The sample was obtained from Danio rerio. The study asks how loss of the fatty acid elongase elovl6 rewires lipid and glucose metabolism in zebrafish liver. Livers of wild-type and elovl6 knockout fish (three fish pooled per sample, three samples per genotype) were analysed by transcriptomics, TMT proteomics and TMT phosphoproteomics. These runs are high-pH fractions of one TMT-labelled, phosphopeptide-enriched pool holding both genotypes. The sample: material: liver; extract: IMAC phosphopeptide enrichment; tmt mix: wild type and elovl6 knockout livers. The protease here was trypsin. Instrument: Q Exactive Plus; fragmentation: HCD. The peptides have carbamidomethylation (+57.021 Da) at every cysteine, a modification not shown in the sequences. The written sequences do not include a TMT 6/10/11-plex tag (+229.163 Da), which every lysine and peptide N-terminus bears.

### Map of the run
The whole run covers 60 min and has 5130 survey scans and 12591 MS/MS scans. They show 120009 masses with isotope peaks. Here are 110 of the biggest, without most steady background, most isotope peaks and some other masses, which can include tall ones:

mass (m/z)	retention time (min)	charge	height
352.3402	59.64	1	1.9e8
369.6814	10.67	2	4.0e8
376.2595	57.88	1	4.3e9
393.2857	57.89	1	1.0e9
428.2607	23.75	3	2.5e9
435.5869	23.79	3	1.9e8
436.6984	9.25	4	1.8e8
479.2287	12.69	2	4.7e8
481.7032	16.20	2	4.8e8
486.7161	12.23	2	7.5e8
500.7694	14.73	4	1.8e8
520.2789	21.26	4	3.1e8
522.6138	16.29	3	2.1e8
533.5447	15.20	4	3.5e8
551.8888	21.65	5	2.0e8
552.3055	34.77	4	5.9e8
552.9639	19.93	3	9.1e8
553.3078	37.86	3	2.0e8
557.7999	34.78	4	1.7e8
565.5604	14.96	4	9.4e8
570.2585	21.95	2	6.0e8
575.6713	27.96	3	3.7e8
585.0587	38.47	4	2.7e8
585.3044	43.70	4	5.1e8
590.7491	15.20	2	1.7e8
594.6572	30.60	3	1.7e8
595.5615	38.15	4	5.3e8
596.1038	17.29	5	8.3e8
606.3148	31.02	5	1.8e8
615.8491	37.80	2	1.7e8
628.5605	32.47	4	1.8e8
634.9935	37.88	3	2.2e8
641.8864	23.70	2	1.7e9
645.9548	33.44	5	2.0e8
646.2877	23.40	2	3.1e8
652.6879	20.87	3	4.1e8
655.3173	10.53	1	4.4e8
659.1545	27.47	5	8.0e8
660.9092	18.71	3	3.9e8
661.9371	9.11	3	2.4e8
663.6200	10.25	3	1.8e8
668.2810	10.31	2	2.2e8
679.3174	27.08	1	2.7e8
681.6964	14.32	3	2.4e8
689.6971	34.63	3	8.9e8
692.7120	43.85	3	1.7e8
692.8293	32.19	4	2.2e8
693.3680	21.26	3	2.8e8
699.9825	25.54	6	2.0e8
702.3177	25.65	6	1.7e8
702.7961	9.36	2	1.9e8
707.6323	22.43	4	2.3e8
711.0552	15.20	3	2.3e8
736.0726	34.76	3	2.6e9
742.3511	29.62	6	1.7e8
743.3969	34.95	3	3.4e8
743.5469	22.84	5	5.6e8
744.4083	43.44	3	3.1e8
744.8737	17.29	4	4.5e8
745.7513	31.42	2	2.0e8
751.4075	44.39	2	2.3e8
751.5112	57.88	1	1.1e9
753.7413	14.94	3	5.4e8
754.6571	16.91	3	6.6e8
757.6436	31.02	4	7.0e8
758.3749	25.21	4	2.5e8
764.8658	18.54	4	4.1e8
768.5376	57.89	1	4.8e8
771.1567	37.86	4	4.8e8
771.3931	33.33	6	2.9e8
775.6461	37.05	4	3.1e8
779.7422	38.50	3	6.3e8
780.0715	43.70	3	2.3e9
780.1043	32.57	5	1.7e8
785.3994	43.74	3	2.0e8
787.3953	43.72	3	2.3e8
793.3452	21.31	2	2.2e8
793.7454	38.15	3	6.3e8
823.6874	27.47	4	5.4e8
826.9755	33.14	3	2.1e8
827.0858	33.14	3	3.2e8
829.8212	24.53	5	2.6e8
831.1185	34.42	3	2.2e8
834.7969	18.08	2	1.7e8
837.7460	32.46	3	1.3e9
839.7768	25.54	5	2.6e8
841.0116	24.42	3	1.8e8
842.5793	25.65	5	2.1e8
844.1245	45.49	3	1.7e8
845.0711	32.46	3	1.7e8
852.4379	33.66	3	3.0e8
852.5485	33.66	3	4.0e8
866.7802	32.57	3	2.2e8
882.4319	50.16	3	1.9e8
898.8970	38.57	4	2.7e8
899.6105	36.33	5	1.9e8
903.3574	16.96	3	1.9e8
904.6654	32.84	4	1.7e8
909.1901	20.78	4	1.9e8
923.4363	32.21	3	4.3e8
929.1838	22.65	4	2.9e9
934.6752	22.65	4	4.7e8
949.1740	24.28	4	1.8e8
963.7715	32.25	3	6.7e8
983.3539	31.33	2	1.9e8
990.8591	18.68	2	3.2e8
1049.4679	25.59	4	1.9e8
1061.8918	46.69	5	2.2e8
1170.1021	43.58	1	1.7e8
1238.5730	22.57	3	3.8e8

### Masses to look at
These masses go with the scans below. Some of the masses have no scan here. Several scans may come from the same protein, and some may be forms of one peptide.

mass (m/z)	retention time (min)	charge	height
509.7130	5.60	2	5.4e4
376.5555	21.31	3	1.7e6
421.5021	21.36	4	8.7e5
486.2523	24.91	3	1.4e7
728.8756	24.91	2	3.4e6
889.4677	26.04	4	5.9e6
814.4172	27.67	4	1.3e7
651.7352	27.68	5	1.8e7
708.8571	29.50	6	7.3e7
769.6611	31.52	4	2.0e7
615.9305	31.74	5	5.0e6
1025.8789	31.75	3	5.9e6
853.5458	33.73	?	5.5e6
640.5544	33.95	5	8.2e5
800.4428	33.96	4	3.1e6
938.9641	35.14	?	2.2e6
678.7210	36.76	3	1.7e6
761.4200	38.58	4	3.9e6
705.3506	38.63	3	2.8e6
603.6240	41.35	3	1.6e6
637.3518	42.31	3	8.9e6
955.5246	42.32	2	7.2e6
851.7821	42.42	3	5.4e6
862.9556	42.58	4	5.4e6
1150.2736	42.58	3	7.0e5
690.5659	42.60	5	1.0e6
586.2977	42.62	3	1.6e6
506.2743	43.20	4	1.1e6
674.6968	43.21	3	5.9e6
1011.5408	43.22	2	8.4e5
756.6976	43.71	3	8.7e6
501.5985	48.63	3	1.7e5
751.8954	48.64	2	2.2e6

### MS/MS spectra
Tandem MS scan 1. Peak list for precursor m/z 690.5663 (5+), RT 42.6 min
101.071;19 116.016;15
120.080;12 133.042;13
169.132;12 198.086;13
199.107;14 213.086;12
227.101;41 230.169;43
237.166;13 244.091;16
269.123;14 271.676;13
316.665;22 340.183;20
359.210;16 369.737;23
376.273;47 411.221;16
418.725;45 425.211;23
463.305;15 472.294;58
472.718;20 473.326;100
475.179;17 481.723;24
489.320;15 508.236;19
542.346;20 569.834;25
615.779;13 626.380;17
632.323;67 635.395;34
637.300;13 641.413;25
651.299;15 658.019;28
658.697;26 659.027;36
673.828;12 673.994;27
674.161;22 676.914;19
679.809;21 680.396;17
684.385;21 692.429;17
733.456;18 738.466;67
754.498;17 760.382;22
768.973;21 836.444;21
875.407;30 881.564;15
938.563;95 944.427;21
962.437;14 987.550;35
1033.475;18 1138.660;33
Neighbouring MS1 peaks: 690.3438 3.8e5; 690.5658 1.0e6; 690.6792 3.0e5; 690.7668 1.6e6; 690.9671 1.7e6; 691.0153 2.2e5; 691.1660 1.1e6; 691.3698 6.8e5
Peptide: ELCQDSAGGTAGVPELAIKQEPVS(ph)PK (99%)
Ions assigned: 101.07 [Imm-Q]; 133.04 [Imm-C(cam)]; 199.11 [PE-CO internal]; 227.10 [PE internal]; 230.17 [whole tag]; 237.17 [y2²⁺]; 244.09 [QD internal]; 271.68 [y3-H3PO4²⁺]; 340.18 [PEL internal]; 359.21 [b1]; 369.74 [y5-H3PO4²⁺]; 376.27 [y1]; 411.22 [PELA internal]; 418.73 [y5²⁺]; 472.29 [b2]; 473.33 [y2]; 542.35 [y3-H3PO4]; 632.32 [b3]; 641.41 [y4-H3PO4]; 658.70 [y13³⁺]; 659.03 [y13³⁺+i]; 676.91 [y8-H3PO4²⁺]; 733.46 [y9-H3PO4²⁺]; 738.47 [y5-H3PO4]; 760.38 [b4]; 768.97 [y10-H3PO4²⁺]; 836.44 [y5]; 875.41 [b5]; 881.56 [PELAIK internal]; 938.56 [y13-H3PO4²⁺]; 944.43 [b6-H2O]; 962.44 [b6]; 987.55 [y13²⁺]; 1033.48 [b7]

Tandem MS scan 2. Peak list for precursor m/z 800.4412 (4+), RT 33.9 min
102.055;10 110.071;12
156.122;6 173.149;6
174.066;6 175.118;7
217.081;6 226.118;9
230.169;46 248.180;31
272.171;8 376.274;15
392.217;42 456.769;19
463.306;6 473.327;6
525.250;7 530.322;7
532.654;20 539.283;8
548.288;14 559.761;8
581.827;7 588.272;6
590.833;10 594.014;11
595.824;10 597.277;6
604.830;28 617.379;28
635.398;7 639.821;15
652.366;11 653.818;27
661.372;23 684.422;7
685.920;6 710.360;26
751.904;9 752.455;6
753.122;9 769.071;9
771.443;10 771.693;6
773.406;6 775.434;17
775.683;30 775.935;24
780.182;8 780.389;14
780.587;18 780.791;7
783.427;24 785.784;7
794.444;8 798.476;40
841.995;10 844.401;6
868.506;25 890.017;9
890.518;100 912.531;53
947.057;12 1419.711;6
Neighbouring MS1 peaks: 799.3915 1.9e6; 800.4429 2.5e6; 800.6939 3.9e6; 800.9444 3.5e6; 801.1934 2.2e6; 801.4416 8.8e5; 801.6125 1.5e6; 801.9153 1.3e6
Peptide: RGSPSS(ph)PASGLLPSPQTKPPTPGSK (90%) / RGSPS(ph)SPASGLLPSPQTKPPTPGSK (10%)
Ions assigned, taking the likeliest candidate: 226.12 [PQ internal]; 230.17 [whole tag]; 376.27 [y1]; 392.22 [b6-H3PO4²⁺]; 456.77 [y7²⁺]; 463.31 [y2]; 525.25 [b8²⁺]; 530.32 [b3]; 532.65 [y11³⁺]; 548.29 [b10-H3PO4²⁺]; 559.76 [b9-H2O²⁺]; 588.27 [b10-H2O²⁺]; 594.01 [y13³⁺]; 597.28 [b10²⁺]; 604.83 [b11-H3PO4²⁺]; 617.38 [y4]; 635.40 [y8²⁺]; 653.82 [b11²⁺]; 661.37 [b12-H3PO4²⁺]; 684.42 [PQTK internal]; 685.92 [y9²⁺]; 710.36 [b12²⁺]; 783.43 [b6-H3PO4]; 798.48 [y11²⁺]; 842.00 [y12²⁺]; 868.51 [PSPQTK internal]; 890.52 [y13²⁺]; 912.53 [y7]; 947.06 [y14²⁺]; 1419.71 [b12]

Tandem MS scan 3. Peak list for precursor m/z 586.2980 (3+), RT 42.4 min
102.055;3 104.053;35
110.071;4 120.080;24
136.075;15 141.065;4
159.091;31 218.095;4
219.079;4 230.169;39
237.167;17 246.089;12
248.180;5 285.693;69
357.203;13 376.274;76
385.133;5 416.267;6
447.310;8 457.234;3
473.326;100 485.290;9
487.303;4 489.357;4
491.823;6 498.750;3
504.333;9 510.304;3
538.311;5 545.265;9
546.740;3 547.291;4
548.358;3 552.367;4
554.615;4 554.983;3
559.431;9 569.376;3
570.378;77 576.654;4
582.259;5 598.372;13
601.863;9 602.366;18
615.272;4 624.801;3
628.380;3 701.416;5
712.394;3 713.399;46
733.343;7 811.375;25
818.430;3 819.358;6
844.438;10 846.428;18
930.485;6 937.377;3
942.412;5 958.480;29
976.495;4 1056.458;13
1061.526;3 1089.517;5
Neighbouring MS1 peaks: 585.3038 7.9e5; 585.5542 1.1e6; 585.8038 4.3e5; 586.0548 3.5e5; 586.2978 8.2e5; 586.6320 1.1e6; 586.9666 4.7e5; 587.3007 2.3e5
Peptide: SVS(ph)LDMNMPPK (98%)
Ions assigned: 104.05 [Imm-M]; 218.10 [MN-CO internal]; 230.17 [whole tag]; 237.17 [y2²⁺]; 246.09 [MN internal]; 285.69 [y3²⁺]; 376.27 [y1]; 416.27 [b2]; 473.33 [y2]; 485.29 [b3-H3PO4]; 552.37 [y3-H2O]; 570.38 [y3]; 598.37 [b4-H3PO4]; 701.42 [y4]; 713.40 [b5-H3PO4]; 811.38 [b5]; 844.44 [b6-H3PO4]; 942.41 [b6]; 958.48 [b7-H3PO4]; 1056.46 [b7]; 1061.53 [y7]; 1089.52 [b8-H3PO4]

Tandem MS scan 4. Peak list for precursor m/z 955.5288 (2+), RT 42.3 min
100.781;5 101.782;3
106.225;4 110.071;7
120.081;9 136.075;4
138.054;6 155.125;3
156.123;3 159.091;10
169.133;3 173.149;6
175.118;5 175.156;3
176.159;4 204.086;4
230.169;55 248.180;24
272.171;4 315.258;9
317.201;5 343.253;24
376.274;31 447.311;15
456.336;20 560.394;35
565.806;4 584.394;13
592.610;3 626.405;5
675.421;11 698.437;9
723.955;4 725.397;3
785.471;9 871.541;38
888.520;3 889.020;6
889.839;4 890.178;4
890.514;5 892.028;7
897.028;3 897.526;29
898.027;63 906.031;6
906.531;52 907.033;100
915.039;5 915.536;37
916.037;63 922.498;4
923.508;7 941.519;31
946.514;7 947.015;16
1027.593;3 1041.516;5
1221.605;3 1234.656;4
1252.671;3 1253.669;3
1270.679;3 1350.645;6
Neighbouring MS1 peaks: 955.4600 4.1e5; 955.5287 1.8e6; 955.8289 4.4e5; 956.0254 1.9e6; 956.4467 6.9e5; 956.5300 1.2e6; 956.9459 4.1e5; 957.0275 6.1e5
Peptide: LLQNSSS(ph)PVDLAK (70%) / LLQNSS(ph)SPVDLAK (25%)
Ions assigned, taking the likeliest candidate: 230.17 [whole tag]; 315.26 [a1]; 343.25 [b1]; 376.27 [y1]; 447.31 [y2]; 456.34 [b2]; 560.39 [y3]; 584.39 [b3]; 675.42 [y4]; 698.44 [b4]; 785.47 [b5]; 871.54 [y6]; 906.53 [prec-H3PO4²⁺]; 907.03 [prec-H3PO4²⁺+i]; 941.52 [b7-H3PO4]; 946.51 [prec-H2O²⁺]; 947.02 [prec-NH3²⁺]; 1027.59 [y8-H3PO4]; 1252.67 [b10-H3PO4]; 1253.67 [b10-H3PO4+i]; 1350.65 [b10]

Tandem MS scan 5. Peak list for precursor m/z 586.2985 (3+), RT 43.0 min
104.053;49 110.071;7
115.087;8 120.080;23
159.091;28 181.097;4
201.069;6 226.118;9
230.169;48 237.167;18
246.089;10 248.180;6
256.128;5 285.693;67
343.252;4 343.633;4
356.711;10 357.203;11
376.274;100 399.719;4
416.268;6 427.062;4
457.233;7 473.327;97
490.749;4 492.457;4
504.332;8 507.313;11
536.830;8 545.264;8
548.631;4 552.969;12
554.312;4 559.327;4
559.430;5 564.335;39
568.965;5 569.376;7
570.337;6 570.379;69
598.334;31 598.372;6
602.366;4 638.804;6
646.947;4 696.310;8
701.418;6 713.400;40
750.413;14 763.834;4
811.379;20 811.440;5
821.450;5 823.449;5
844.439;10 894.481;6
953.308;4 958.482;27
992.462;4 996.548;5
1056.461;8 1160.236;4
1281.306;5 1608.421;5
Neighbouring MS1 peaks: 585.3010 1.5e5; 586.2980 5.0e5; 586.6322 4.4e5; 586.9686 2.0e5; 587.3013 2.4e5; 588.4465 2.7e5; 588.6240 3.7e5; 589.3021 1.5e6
The same precursor as scan 3. Recurring here: scan 3's b5, b7, y1, y2, y2²⁺, y3, y3²⁺ and y4.
Peptide: SVS(ph)LDMNMPPK (98%)
Ions assigned: 104.05 [Imm-M]; 230.17 [whole tag]; 237.17 [y2²⁺]; 246.09 [MN internal]; 285.69 [y3²⁺]; 376.27 [y1]; 399.72 [y5-NH3²⁺]; 416.27 [b2]; 473.33 [y2]; 570.38 [y3]; 598.37 [b4-H3PO4]; 701.42 [y4]; 713.40 [b5-H3PO4]; 811.38 [b5]; 844.44 [b6-H3PO4]; 958.48 [b7-H3PO4]; 1056.46 [b7]

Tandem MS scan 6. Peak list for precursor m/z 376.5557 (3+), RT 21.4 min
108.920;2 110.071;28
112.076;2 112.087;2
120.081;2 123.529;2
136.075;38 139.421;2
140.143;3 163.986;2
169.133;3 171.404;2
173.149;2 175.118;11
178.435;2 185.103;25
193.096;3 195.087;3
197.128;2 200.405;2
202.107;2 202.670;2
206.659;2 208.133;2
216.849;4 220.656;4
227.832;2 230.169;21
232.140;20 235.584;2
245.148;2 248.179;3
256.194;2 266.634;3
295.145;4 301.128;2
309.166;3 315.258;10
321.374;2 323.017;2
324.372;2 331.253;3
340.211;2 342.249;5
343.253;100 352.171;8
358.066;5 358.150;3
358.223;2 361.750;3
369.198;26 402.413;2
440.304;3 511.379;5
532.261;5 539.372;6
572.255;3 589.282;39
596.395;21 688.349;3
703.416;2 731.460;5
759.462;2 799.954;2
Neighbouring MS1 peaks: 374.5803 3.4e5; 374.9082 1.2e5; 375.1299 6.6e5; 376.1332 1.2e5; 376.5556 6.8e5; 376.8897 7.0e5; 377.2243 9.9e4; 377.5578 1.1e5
Peptide: LPVGYHGR (99%)
Ions assigned: 110.07 [Imm-H]; 112.09 [Imm-R-NH3]; 136.08 [Imm-Y]; 169.13 [PV-CO internal]; 175.12 [y1]; 185.10 [y3²⁺]; 195.09 [HG internal]; 197.13 [PV internal]; 230.17 [whole tag]; 232.14 [y2]; 266.63 [y4²⁺]; 295.15 [y5²⁺]; 301.13 [YH internal]; 315.26 [a1]; 343.25 [b1]; 352.17 [y3-NH3]; 358.15 [GYH internal]; 369.20 [y3]; 440.30 [b2]; 511.38 [a3]; 532.26 [y4]; 539.37 [b3]; 572.26 [y5-NH3]; 589.28 [y5]; 596.40 [b4]; 688.35 [y6]; 731.46 [a5]; 759.46 [b5]

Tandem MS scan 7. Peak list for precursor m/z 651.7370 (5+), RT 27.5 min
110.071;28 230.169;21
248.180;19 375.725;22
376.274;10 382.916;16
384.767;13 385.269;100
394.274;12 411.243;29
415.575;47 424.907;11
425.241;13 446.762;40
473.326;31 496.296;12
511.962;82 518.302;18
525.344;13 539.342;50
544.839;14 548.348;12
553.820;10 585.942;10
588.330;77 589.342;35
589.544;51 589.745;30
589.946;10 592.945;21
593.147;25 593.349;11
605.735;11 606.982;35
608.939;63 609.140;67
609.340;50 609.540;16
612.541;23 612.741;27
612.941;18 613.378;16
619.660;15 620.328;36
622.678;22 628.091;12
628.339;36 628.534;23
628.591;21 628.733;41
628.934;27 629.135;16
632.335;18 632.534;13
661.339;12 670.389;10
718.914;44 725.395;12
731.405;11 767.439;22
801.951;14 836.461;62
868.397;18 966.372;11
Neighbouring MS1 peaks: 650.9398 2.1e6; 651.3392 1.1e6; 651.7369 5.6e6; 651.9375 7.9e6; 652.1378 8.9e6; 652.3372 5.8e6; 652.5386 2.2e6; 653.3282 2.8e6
Peptide: KIS(ph)PAAS(ph)PPSS(ph)PPNHKEEPK (90%)
Ions assigned: 110.07 [Imm-H]; 230.17 [whole tag]; 376.27 [y1]; 385.27 [b3-H3PO4²⁺]; 473.33 [y2]; 511.96 [y9³⁺]; 518.30 [b5²⁺]; 544.84 [y5²⁺]; 553.82 [b6²⁺]; 588.33 [b7-H3PO4²⁺]; 661.34 [y13³⁺]; 670.39 [y7²⁺]; 718.91 [y8²⁺]; 731.41 [y4]; 767.44 [y9²⁺]; 801.95 [y10-H3PO4²⁺]

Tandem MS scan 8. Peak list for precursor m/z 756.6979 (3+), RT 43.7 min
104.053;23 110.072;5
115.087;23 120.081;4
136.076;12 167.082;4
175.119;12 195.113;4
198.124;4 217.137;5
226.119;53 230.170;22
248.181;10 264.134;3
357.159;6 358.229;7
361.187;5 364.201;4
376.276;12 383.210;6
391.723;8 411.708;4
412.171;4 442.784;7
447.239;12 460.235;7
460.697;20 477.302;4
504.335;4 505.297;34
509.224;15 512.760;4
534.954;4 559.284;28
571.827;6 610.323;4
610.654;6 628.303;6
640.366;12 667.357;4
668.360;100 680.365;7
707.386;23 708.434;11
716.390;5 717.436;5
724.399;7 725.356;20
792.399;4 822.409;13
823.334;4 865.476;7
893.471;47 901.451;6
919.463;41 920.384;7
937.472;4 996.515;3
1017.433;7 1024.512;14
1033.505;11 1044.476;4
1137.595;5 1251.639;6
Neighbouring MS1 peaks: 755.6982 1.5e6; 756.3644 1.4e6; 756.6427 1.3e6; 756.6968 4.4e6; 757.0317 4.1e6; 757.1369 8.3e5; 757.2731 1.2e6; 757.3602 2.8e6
Peptide: GAFYPQMLNPPPS(ph)PATDR (99%)
Ions assigned: 104.05 [Imm-M]; 120.08 [Imm-F]; 136.08 [Imm-Y]; 175.12 [y1]; 195.11 [PP internal]; 198.12 [PQ-CO internal]; 226.12 [PQ internal]; 230.17 [whole tag]; 357.16 [PQM internal]; 358.23 [b2]; 411.71 [y8-H3PO4²⁺]; 412.17 [y7²⁺]; 460.24 [y9-H3PO4²⁺]; 460.70 [y8²⁺]; 477.30 [a3]; 505.30 [b3]; 509.22 [y9²⁺]; 559.28 [y5]; 628.30 [y6-H3PO4]; 640.37 [a4]; 668.36 [b4]; 725.36 [y7-H3PO4]; 822.41 [y8-H3PO4]; 823.33 [y7]; 865.48 [a6]; 893.47 [b6]; 919.46 [y9-H3PO4]; 920.38 [y8]; 996.52 [a7]; 1017.43 [y9]; 1024.51 [b7]; 1033.51 [y10-H3PO4]; 1137.60 [b8]; 1251.64 [b9]

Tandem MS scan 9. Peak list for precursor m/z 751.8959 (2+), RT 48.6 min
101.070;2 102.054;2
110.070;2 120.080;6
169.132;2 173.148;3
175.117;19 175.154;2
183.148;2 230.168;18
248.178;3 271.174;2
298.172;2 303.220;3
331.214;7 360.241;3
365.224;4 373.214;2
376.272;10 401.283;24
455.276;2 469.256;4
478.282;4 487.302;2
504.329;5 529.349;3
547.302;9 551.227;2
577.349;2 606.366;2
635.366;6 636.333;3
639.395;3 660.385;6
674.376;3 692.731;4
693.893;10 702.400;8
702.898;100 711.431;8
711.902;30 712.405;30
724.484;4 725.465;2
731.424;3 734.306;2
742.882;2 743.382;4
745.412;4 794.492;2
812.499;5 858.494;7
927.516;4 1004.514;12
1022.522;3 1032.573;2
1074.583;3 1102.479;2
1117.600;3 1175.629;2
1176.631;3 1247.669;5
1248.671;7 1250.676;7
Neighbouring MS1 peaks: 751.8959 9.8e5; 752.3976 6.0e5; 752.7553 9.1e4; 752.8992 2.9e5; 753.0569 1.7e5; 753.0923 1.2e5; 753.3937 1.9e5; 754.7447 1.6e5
Peptide: TFS(ph)LASADLLR (99%)
Ions assigned: 120.08 [Imm-F]; 175.12 [y1]; 230.17 [whole tag]; 271.17 [y2-NH3]; 303.22 [a1]; 331.21 [b1]; 401.28 [y3]; 478.28 [b2]; 547.30 [b3-H3PO4]; 660.39 [b4-H3PO4]; 674.38 [y6]; 702.90 [prec-H3PO4²⁺]; 731.42 [b5-H3PO4]; 742.88 [prec-H2O²⁺]; 743.38 [prec-H2O²⁺+i]; 745.41 [y7]; 858.49 [y8]; 927.52 [y9-H3PO4]; 1004.51 [b8-H3PO4]; 1074.58 [y10-H3PO4]; 1117.60 [b9-H3PO4]

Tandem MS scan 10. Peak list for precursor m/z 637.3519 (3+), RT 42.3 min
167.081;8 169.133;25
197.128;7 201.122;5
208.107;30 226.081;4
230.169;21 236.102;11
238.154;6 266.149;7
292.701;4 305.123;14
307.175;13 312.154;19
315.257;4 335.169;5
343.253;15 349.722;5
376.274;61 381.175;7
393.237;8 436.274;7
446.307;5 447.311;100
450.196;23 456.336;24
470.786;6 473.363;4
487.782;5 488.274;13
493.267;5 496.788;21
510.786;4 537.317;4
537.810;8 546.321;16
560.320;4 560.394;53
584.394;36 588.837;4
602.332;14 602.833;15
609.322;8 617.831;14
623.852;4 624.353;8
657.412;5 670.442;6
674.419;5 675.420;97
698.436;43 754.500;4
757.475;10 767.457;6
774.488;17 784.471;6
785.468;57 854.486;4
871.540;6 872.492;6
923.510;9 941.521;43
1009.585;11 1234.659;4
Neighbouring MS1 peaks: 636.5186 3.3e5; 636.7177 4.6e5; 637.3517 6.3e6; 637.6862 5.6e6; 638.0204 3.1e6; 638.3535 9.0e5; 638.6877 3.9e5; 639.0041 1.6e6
Peptide: LLQNSSS(ph)PVDLAK (98%)
Ions assigned: 169.13 [PV-CO internal]; 197.13 [PV internal]; 230.17 [whole tag]; 312.15 [PVD internal]; 315.26 [a1]; 343.25 [b1]; 376.27 [y1]; 436.27 [y6²⁺]; 447.31 [y2]; 456.34 [b2]; 470.79 [y7-H3PO4²⁺]; 560.39 [y3]; 584.39 [b3]; 657.41 [y4-H2O]; 670.44 [a4]; 675.42 [y4]; 698.44 [b4]; 757.48 [a5]; 767.46 [b5-H2O]; 774.49 [y5]; 785.47 [b5]; 854.49 [b6-H2O]; 871.54 [y6]; 872.49 [b6]; 941.52 [b7-H3PO4]

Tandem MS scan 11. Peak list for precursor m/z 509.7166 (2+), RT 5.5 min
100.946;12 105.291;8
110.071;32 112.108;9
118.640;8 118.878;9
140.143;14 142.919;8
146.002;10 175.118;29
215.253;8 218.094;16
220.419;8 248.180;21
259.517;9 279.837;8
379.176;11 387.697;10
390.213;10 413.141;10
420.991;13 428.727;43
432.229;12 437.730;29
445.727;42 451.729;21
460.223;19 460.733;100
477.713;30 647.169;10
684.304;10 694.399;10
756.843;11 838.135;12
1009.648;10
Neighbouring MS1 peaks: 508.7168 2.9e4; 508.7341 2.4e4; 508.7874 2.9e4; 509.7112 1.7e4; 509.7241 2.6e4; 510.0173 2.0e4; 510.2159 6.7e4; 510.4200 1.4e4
Peptide: unidentified

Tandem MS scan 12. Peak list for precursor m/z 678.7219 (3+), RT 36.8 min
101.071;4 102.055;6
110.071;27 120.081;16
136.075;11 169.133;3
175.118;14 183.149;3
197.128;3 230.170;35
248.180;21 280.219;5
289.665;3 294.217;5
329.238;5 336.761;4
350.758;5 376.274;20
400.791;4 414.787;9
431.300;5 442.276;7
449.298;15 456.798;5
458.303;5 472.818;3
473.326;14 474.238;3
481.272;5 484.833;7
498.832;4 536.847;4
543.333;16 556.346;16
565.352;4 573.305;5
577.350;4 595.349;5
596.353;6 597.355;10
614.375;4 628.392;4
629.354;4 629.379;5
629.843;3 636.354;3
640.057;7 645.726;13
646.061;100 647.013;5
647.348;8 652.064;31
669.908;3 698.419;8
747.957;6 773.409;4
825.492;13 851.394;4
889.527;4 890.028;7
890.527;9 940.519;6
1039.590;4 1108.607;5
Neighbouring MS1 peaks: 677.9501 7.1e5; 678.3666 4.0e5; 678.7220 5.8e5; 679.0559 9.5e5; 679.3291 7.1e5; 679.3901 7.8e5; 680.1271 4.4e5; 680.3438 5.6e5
Peptide: KIQS(ph)VDGGLGVPVAR (99%)
Ions assigned: 101.07 [Imm-Q]; 175.12 [y1]; 230.17 [whole tag]; 294.22 [b1²⁺]; 350.76 [b2²⁺]; 414.79 [b3²⁺]; 442.28 [y4]; 449.30 [b4-H3PO4²⁺]; 498.83 [b5-H3PO4²⁺]; 556.35 [b6-H3PO4²⁺]; 646.06 [prec-H3PO4³⁺]; 669.91 [b9-H3PO4²⁺]; 698.42 [b10-H3PO4²⁺]; 747.96 [b11-H3PO4²⁺]; 825.49 [y9]; 940.52 [y10]; 1039.59 [y11]; 1108.61 [y12-H3PO4]

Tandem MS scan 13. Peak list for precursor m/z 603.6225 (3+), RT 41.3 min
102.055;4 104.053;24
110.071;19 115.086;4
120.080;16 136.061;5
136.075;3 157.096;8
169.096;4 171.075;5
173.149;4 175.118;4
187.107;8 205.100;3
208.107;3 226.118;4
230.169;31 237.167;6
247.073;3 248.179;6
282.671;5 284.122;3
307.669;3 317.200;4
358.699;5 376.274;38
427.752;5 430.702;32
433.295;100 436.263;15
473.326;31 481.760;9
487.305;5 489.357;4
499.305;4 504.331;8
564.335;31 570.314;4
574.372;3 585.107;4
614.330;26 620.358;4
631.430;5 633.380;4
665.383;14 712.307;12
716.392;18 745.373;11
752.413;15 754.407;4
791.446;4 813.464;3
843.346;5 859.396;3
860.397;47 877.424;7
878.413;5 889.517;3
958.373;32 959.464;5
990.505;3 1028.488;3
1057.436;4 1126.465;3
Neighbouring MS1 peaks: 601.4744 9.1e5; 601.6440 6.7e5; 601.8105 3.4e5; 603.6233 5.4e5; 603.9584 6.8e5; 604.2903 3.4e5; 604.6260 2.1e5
Peptide: SLS(ph)DMDVSTMGK (98%)
Ions assigned: 104.05 [Imm-M]; 169.10 [VS-H2O internal]; 187.11 [VS internal]; 230.17 [whole tag]; 247.07 [DM internal]; 282.67 [y3²⁺]; 317.20 [b1]; 376.27 [y1]; 433.30 [y2]; 499.31 [b3-H3PO4]; 564.34 [y3]; 614.33 [b4-H3PO4]; 665.38 [y4]; 712.31 [b4]; 745.37 [b5-H3PO4]; 752.41 [y5]; 843.35 [b5]; 860.40 [b6-H3PO4]; 958.37 [b6]; 959.46 [b7-H3PO4]; 1057.44 [b7]; 1126.47 [b8-H2O]

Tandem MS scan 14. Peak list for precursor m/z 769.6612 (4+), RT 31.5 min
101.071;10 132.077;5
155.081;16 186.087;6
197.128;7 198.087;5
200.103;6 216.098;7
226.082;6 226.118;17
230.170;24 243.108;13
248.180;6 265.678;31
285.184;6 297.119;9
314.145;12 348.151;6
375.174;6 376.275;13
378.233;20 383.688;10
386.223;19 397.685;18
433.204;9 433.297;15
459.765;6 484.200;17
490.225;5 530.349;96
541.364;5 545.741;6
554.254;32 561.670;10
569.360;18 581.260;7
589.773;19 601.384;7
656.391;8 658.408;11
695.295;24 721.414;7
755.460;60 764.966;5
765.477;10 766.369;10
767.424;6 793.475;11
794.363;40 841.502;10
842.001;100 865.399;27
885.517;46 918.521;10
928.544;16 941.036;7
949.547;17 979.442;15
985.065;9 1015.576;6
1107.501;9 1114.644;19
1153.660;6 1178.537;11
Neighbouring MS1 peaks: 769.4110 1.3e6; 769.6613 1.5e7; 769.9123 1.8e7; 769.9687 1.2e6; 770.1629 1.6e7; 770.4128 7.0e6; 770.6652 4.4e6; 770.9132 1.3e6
Peptide: SS(ph)PNVANQAQSPGGKPVYPGAPGK (80%) / S(ph)SPNVANQAQSPGGKPVYPGAPGK (15%)
Ions assigned, taking the likeliest candidate: 101.07 [Imm-Q]; 155.08 [PG internal]; 186.09 [AN internal]; 197.13 [PV internal]; 198.09 [QS-H2O internal]; 200.10 [QA internal]; 216.10 [QS internal]; 226.12 [PGA internal]; 230.17 [whole tag]; 243.11 [NQ internal]; 265.68 [y3²⁺]; 314.15 [ANQ internal]; 376.28 [y1]; 378.23 [y6²⁺]; 386.22 [b2-H3PO4]; 433.30 [y2]; 459.77 [y7²⁺]; 484.20 [b2]; 530.35 [y3]; 561.67 [y13³⁺]; 569.36 [PGGK internal]; 601.38 [y4]; 658.41 [y5]; 695.30 [b4]; 755.46 [y6]; 764.97 [y11²⁺]; 765.48 [PGGKPV internal]; 766.37 [a5]; 767.42 [b6-H3PO4]; 793.48 [y12²⁺]; 794.36 [b5]; 842.00 [y13²⁺]; 865.40 [b6]; 885.52 [y14²⁺]; 918.52 [y7]; 941.04 [y15-NH3²⁺]; 949.55 [y15²⁺]; 979.44 [b7]; 985.07 [y16²⁺]; 1107.50 [b8]; 1114.64 [y9]; 1178.54 [b9]

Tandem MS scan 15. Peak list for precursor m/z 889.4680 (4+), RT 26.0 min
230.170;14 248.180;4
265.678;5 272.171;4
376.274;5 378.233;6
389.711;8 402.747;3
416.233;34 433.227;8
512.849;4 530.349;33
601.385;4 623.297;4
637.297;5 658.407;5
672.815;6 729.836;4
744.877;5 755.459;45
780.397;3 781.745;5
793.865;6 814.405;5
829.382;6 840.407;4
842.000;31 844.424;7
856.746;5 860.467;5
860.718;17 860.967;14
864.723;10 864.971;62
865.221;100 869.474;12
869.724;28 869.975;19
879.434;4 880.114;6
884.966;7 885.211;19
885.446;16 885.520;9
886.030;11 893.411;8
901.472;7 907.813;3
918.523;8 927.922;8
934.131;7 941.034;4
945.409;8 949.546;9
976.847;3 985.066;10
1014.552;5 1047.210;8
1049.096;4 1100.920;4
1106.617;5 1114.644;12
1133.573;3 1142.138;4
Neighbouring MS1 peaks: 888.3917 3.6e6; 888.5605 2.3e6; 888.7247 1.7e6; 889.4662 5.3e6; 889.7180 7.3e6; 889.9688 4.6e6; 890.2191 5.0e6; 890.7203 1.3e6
Peptide: ADHRS(ph)SPNVANQAQSPGGKPVYPGAPGK (60%) / ADHRSS(ph)PNVANQAQSPGGKPVYPGAPGK (40%)
Ions assigned, taking the likeliest candidate: 230.17 [whole tag]; 265.68 [y3²⁺]; 376.27 [y1]; 378.23 [y6²⁺]; 389.71 [b5-H3PO4²⁺]; 416.23 [b2]; 433.23 [b6-H3PO4²⁺]; 530.35 [y3]; 601.39 [y4]; 637.30 [b9²⁺]; 658.41 [y5]; 672.82 [b10²⁺]; 729.84 [b11²⁺]; 744.88 [b12-H3PO4²⁺]; 755.46 [y6]; 780.40 [b13-H3PO4²⁺]; 793.87 [b12²⁺]; 814.41 [b19³⁺]; 829.38 [b13²⁺]; 842.00 [y13²⁺]; 844.42 [b14-H3PO4²⁺]; 864.97 [prec-H3PO4⁴⁺]; 865.22 [prec-H3PO4⁴⁺+i]; 884.97 [prec-H2O⁴⁺]; 885.21 [prec-NH3⁴⁺]; 885.52 [y14²⁺]; 893.41 [b14²⁺]; 918.52 [y7]; 927.92 [b15-H2O²⁺]; 934.13 [b22³⁺]; 941.03 [y15-NH3²⁺]; 945.41 [b6-H2O]; 949.55 [y15²⁺]; 985.07 [y16²⁺]; 1047.21 [y26³⁺]; 1049.10 [y17²⁺]; 1114.64 [y9]

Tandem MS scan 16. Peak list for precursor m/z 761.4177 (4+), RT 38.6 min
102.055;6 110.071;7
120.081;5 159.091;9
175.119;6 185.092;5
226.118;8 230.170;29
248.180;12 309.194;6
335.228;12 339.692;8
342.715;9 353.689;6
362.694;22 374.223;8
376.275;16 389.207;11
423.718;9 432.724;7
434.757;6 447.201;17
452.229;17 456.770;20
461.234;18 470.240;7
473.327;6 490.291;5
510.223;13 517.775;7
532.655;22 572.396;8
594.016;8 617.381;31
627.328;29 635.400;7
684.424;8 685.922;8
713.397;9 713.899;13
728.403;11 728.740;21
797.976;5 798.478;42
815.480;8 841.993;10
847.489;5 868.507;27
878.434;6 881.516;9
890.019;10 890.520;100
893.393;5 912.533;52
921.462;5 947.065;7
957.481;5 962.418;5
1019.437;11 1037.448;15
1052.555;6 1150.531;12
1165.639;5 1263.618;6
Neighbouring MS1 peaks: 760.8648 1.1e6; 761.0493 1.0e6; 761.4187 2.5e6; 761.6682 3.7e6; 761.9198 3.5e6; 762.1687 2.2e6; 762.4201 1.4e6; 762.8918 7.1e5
Against scan 2, this peptide measures about 156.09 Da lighter. The peaks in common include that scan's y8²⁺, y9²⁺, y11²⁺, y11³⁺, y12²⁺, y13²⁺, y13³⁺ and y14²⁺. Shifted by that mass: scan 2's b3 to 374.22 (b2 here), b12 to 1263.62 (b11 here).
Peptide: GSPSS(ph)PASGLLPSPQTKPPTPGSK (70%) / GSPS(ph)SPASGLLPSPQTKPPTPGSK (25%)
Ions assigned, taking the likeliest candidate: 185.09 [SP internal]; 226.12 [PQ internal]; 230.17 [whole tag]; 309.19 [y4²⁺]; 374.22 [b2]; 376.28 [y1]; 456.77 [y7²⁺]; 532.66 [y11³⁺]; 594.02 [y13³⁺]; 617.38 [y4]; 627.33 [b5-H3PO4]; 635.40 [y8²⁺]; 684.42 [PQTK internal]; 685.92 [y9²⁺]; 798.48 [y11²⁺]; 815.48 [y6]; 841.99 [y12²⁺]; 868.51 [PSPQTK internal]; 881.52 [y13-H2O²⁺]; 890.52 [y13²⁺]; 893.39 [b7]; 912.53 [y7]; 947.07 [y14²⁺]; 962.42 [b8-H2O]; 1019.44 [b9-H2O]; 1037.45 [b9]; 1052.56 [b10-H3PO4]; 1150.53 [b10]; 1165.64 [b11-H3PO4]; 1263.62 [b11]

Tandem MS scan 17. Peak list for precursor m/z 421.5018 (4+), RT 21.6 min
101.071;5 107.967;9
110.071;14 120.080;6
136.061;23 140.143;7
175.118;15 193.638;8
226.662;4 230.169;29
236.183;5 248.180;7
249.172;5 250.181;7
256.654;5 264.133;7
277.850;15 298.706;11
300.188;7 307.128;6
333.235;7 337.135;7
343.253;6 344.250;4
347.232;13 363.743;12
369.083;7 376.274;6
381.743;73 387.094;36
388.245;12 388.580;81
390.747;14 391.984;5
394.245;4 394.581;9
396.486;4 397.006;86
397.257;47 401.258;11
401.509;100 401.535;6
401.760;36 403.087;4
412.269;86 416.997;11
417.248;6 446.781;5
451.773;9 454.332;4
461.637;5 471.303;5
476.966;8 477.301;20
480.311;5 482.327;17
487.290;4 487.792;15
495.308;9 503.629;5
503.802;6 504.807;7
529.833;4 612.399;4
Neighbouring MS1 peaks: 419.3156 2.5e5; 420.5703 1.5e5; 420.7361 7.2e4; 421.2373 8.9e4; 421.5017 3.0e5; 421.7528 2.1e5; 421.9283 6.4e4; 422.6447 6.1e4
Peptide: RIPPS(ph)PPPKR (99%)
Ions assigned: 175.12 [y1]; 193.64 [b1²⁺]; 230.17 [whole tag]; 250.18 [b2²⁺]; 298.71 [b3²⁺]; 347.23 [b4²⁺]; 363.74 [y4²⁺]; 381.74 [b5-H3PO4²⁺]; 397.01 [prec-H3PO4⁴⁺]; 397.26 [prec-H3PO4⁴⁺+i]; 412.27 [y5²⁺]; 417.00 [prec-H2O⁴⁺]; 417.25 [prec-NH3⁴⁺]; 446.78 [y6-H3PO4²⁺]; 482.33 [b2-NH3]; 495.31 [y7-H3PO4²⁺]; 503.63 [b9³⁺]; 612.40 [y3-NH3]

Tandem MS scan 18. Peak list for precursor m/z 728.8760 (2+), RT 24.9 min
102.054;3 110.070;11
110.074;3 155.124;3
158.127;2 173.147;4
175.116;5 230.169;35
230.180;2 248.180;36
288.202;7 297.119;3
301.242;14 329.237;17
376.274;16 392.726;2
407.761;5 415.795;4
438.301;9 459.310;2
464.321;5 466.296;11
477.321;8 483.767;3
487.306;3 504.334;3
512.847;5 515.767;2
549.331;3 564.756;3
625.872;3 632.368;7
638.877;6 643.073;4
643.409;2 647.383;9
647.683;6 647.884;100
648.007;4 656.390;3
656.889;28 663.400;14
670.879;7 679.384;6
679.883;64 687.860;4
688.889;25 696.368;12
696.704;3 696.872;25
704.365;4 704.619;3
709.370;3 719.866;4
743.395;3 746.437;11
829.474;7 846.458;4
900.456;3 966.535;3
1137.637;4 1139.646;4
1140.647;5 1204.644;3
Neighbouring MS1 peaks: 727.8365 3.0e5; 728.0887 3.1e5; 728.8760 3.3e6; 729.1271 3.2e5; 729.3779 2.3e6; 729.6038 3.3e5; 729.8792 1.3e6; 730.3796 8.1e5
Peptide: VHM(ox)T(ph)WTK (99%)
Ions assigned: 110.07 [Imm-H]; 230.17 [whole tag]; 301.24 [a1]; 329.24 [b1]; 376.27 [y1]; 438.30 [a2]; 459.31 [y2-H2O]; 466.30 [b2]; 477.32 [y2]; 515.77 [y6-H3PO4²⁺]; 549.33 [b3-CH4SO]; 564.76 [y6²⁺]; 663.40 [y3]; 679.88 [prec-H3PO4²⁺]; 696.37 [b4-H3PO4]; 696.87 [prec-CH4SO²⁺]; 719.87 [prec-H2O²⁺]; 746.44 [y4-H3PO4]

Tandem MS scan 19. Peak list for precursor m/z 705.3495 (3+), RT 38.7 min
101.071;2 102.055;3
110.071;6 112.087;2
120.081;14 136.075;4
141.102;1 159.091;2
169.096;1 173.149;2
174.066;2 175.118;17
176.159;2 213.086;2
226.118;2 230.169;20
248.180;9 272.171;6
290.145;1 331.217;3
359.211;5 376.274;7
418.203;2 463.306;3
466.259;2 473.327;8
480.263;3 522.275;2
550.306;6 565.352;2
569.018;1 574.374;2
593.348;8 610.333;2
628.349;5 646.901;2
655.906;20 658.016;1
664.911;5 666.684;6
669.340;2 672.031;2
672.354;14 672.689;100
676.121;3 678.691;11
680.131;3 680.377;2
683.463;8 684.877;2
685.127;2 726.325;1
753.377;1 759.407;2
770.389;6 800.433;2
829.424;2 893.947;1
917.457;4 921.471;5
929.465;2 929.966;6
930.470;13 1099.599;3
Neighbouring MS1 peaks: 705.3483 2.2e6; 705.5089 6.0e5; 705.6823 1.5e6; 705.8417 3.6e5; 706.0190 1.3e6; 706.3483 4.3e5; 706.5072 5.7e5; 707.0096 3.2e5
Peptide: EYFTFPAS(ph)KSQDR (55%) / EYFTFPASKS(ph)QDR (40%)
Ions assigned, taking the likeliest candidate: 101.07 [Imm-Q]; 102.06 [Imm-E]; 112.09 [Imm-R-NH3]; 120.08 [Imm-F]; 136.08 [Imm-Y]; 141.10 [PA-CO internal]; 169.10 [PA internal]; 175.12 [y1]; 230.17 [whole tag]; 290.15 [y2]; 331.22 [a1]; 359.21 [b1]; 418.20 [y3]; 466.26 [y6-H3PO4²⁺]; 522.28 [b2]; 550.31 [y8-H3PO4²⁺]; 669.34 [b3]; 672.69 [prec-H3PO4³⁺]; 770.39 [b4]; 829.42 [y12-H3PO4²⁺]; 917.46 [b5]; 921.47 [b12-H3PO4²⁺]; 1099.60 [y8-H3PO4]

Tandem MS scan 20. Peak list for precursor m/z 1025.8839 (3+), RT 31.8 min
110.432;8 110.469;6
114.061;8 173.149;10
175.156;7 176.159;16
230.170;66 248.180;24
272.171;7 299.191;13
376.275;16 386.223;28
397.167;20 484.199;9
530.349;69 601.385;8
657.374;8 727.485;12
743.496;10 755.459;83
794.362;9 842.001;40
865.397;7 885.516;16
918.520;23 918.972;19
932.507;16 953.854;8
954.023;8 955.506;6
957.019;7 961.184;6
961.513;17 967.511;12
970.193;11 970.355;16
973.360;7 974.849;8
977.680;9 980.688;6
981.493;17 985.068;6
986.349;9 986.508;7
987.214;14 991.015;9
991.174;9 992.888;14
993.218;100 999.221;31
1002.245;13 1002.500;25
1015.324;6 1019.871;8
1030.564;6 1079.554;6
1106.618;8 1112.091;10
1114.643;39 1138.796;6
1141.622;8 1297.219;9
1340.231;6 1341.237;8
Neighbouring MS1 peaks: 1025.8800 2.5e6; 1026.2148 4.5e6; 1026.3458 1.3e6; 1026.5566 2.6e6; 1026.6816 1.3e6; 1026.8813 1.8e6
Peptide: S(ph)SPNVANQAQSPGGKPVYPGAPGK (95%)
Ions assigned: 230.17 [whole tag]; 376.28 [y1]; 386.22 [b2-H3PO4]; 397.17 [b1]; 484.20 [b2]; 530.35 [y3]; 601.39 [y4]; 755.46 [y6]; 794.36 [b5]; 842.00 [y13²⁺]; 865.40 [b6]; 885.52 [y14²⁺]; 918.52 [y7]; 932.51 [b15-H3PO4²⁺]; 981.49 [b15²⁺]; 985.07 [y16²⁺]; 993.22 [prec-H3PO4³⁺]; 1019.87 [prec-H2O³⁺]; 1030.56 [b17-H3PO4²⁺]; 1079.55 [b17²⁺]; 1112.09 [b18-H3PO4²⁺]; 1114.64 [y9]; 1340.23 [y23²⁺]

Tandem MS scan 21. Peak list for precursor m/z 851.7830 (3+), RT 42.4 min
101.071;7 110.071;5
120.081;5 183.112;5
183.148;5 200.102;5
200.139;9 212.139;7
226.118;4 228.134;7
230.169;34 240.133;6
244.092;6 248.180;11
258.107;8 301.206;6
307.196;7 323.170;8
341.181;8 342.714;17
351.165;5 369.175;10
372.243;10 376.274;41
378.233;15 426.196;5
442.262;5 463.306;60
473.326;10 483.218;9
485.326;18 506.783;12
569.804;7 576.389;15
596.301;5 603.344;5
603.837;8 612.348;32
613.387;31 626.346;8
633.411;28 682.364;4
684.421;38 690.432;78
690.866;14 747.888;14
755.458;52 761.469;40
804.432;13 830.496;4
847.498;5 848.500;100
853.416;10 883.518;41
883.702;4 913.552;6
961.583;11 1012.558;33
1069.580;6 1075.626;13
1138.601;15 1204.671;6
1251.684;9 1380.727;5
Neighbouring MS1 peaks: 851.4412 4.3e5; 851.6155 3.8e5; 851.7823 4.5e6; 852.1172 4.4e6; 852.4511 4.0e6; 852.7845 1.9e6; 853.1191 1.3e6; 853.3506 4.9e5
Peptide: AALQAAQEGS(ph)LENISAGGLSK (99%)
Ions assigned: 101.07 [Imm-Q]; 200.10 [QA internal]; 200.14 [NI-CO internal]; 228.13 [NI internal]; 230.17 [whole tag]; 244.09 [EN internal]; 258.11 [QE internal]; 301.21 [b1]; 372.24 [b2]; 376.27 [y1]; 463.31 [y2]; 485.33 [b3]; 576.39 [y3]; 613.39 [b4]; 633.41 [y4]; 684.42 [b5]; 690.43 [y5]; 755.46 [b6]; 761.47 [y6]; 830.50 [y7-H2O]; 848.50 [y7]; 883.52 [b7]; 961.58 [y8]; 1012.56 [b8]; 1069.58 [b9]; 1075.63 [y9]; 1138.60 [b10-H3PO4]; 1204.67 [y10]; 1251.68 [b11-H3PO4]; 1380.73 [b12-H3PO4]

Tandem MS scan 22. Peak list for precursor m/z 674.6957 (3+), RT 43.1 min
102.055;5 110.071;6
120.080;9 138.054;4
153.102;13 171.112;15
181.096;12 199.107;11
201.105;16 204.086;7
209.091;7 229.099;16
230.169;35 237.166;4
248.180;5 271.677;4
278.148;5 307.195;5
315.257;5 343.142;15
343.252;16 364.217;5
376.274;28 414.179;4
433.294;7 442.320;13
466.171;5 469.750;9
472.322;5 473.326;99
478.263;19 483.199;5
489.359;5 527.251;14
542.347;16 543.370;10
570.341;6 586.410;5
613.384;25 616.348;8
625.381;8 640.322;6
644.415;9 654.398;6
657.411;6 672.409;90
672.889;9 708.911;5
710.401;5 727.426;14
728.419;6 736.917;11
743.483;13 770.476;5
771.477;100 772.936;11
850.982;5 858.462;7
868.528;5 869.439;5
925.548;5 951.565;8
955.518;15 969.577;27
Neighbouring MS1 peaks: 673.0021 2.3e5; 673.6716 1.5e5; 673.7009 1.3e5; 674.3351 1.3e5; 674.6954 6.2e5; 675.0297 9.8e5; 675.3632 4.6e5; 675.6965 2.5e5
Peptide: IVTEVPTPMNAS(ph)PK (99%)
Ions assigned: 102.06 [Imm-E]; 171.11 [PT-CO internal]; 181.10 [PT-H2O internal]; 199.11 [PT internal]; 201.11 [PM-CO internal]; 229.10 [PM internal]; 230.17 [whole tag]; 237.17 [y2²⁺]; 271.68 [y3-H3PO4²⁺]; 307.20 [y4-H3PO4²⁺]; 315.26 [a1]; 343.14 [PMN internal]; 343.25 [b1]; 364.22 [y5-H3PO4²⁺]; 376.27 [y1]; 414.18 [PMNA internal]; 442.32 [b2]; 473.33 [y2]; 478.26 [y7-H3PO4²⁺]; 527.25 [y7²⁺]; 542.35 [y3-H3PO4]; 543.37 [b3]; 613.38 [y4-H3PO4]; 640.32 [y3]; 644.42 [a4]; 654.40 [b4-H2O]; 672.41 [b4]; 727.43 [y5-H3PO4]; 743.48 [a5]; 771.48 [b5]; 858.46 [y6-H3PO4]; 868.53 [b6]; 951.57 [b7-H2O]; 955.52 [y7-H3PO4]; 969.58 [b7]

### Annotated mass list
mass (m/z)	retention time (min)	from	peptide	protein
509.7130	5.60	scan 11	unknown	-
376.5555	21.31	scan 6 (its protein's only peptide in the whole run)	LPVGYHGR	fah (rests on one peptide)
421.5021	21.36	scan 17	RIPPS(ph)PPPKR	srrm1
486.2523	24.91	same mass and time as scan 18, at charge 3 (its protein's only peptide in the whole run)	VHM(ox)T(ph)WTK	slc12a6 (rests on one peptide)
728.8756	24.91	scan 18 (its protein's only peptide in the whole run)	VHM(ox)T(ph)WTK	slc12a6 (rests on one peptide)
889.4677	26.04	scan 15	ADHRS(ph)SPNVANQAQSPGGKPVYPGAPGK (site uncertain)	afdna
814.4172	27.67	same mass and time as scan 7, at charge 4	KIS(ph)PAAS(ph)PPSS(ph)PPNHKEEPK	srrm1
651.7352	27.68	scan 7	KIS(ph)PAAS(ph)PPSS(ph)PPNHKEEPK	srrm1
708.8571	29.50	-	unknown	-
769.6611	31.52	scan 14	SS(ph)PNVANQAQSPGGKPVYPGAPGK (site uncertain)	afdna
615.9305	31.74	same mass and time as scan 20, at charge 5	S(ph)SPNVANQAQSPGGKPVYPGAPGK	afdna
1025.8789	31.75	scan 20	S(ph)SPNVANQAQSPGGKPVYPGAPGK	afdna
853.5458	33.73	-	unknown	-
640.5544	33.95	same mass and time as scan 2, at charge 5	RGSPSS(ph)PASGLLPSPQTKPPTPGSK (site uncertain)	nup188
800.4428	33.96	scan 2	RGSPSS(ph)PASGLLPSPQTKPPTPGSK (site uncertain)	nup188
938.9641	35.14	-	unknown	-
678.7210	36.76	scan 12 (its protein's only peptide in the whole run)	KIQS(ph)VDGGLGVPVAR	usp36 (rests on one peptide)
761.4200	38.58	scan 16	GSPSS(ph)PASGLLPSPQTKPPTPGSK (site uncertain)	nup188
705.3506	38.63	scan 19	EYFTFPAS(ph)KSQDR (site uncertain)	afdna
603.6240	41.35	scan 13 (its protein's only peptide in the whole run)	SLS(ph)DMDVSTMGK	radil2a (rests on one peptide)
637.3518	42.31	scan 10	LLQNSSS(ph)PVDLAK	ncoa2
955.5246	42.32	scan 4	LLQNSSS(ph)PVDLAK (site uncertain)	ncoa2
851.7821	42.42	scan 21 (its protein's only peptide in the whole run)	AALQAAQEGS(ph)LENISAGGLSK	foxo3b (rests on one peptide)
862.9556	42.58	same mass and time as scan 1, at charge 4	ELCQDSAGGTAGVPELAIKQEPVS(ph)PK	ncoa2
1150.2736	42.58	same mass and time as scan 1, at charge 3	ELCQDSAGGTAGVPELAIKQEPVS(ph)PK	ncoa2
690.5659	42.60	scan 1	ELCQDSAGGTAGVPELAIKQEPVS(ph)PK	ncoa2
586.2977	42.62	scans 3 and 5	SVS(ph)LDMNMPPK	ncoa2
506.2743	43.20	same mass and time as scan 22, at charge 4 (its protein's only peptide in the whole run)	IVTEVPTPMNAS(ph)PK	Uncharacterized protein (A0AC58IFG1) (rests on one peptide)
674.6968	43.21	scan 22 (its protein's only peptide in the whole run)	IVTEVPTPMNAS(ph)PK	Uncharacterized protein (A0AC58IFG1) (rests on one peptide)
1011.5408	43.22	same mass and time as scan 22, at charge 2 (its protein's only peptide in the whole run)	IVTEVPTPMNAS(ph)PK	Uncharacterized protein (A0AC58IFG1) (rests on one peptide)
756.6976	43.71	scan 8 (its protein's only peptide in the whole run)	GAFYPQMLNPPPS(ph)PATDR	lrp5 (rests on one peptide)
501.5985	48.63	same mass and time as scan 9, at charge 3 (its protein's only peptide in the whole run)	TFS(ph)LASADLLR	ccdc88c (rests on one peptide)
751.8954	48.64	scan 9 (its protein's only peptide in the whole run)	TFS(ph)LASADLLR	ccdc88c (rests on one peptide)

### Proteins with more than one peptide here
- Scans 1, 3, 4, 5 and 10: 3 peptides of Nuclear receptor coactivator 2 (ncoa2, Q98TW1). These scans cover residues 689-701, 710-735 and 873-883 of its 1505 residues.
- Scans 2 and 16: 2 peptides of Nucleoporin NUP188 (nup188, E7EXJ6). These scans cover residues 1686-1710 of its 1732 residues.
- Scans 7 and 17: 2 peptides of Serine/arginine repetitive matrix protein 1 (srrm1, Q6PEG8). These scans cover residues 191-210 and 576-585 of its 896 residues.
- Scans 14, 15, 19 and 20: 3 peptides of Afadin isoform X13 (afdna, A0AC58I673). These scans cover residues 1144-1171 and 1204-1216 of its 1931 residues.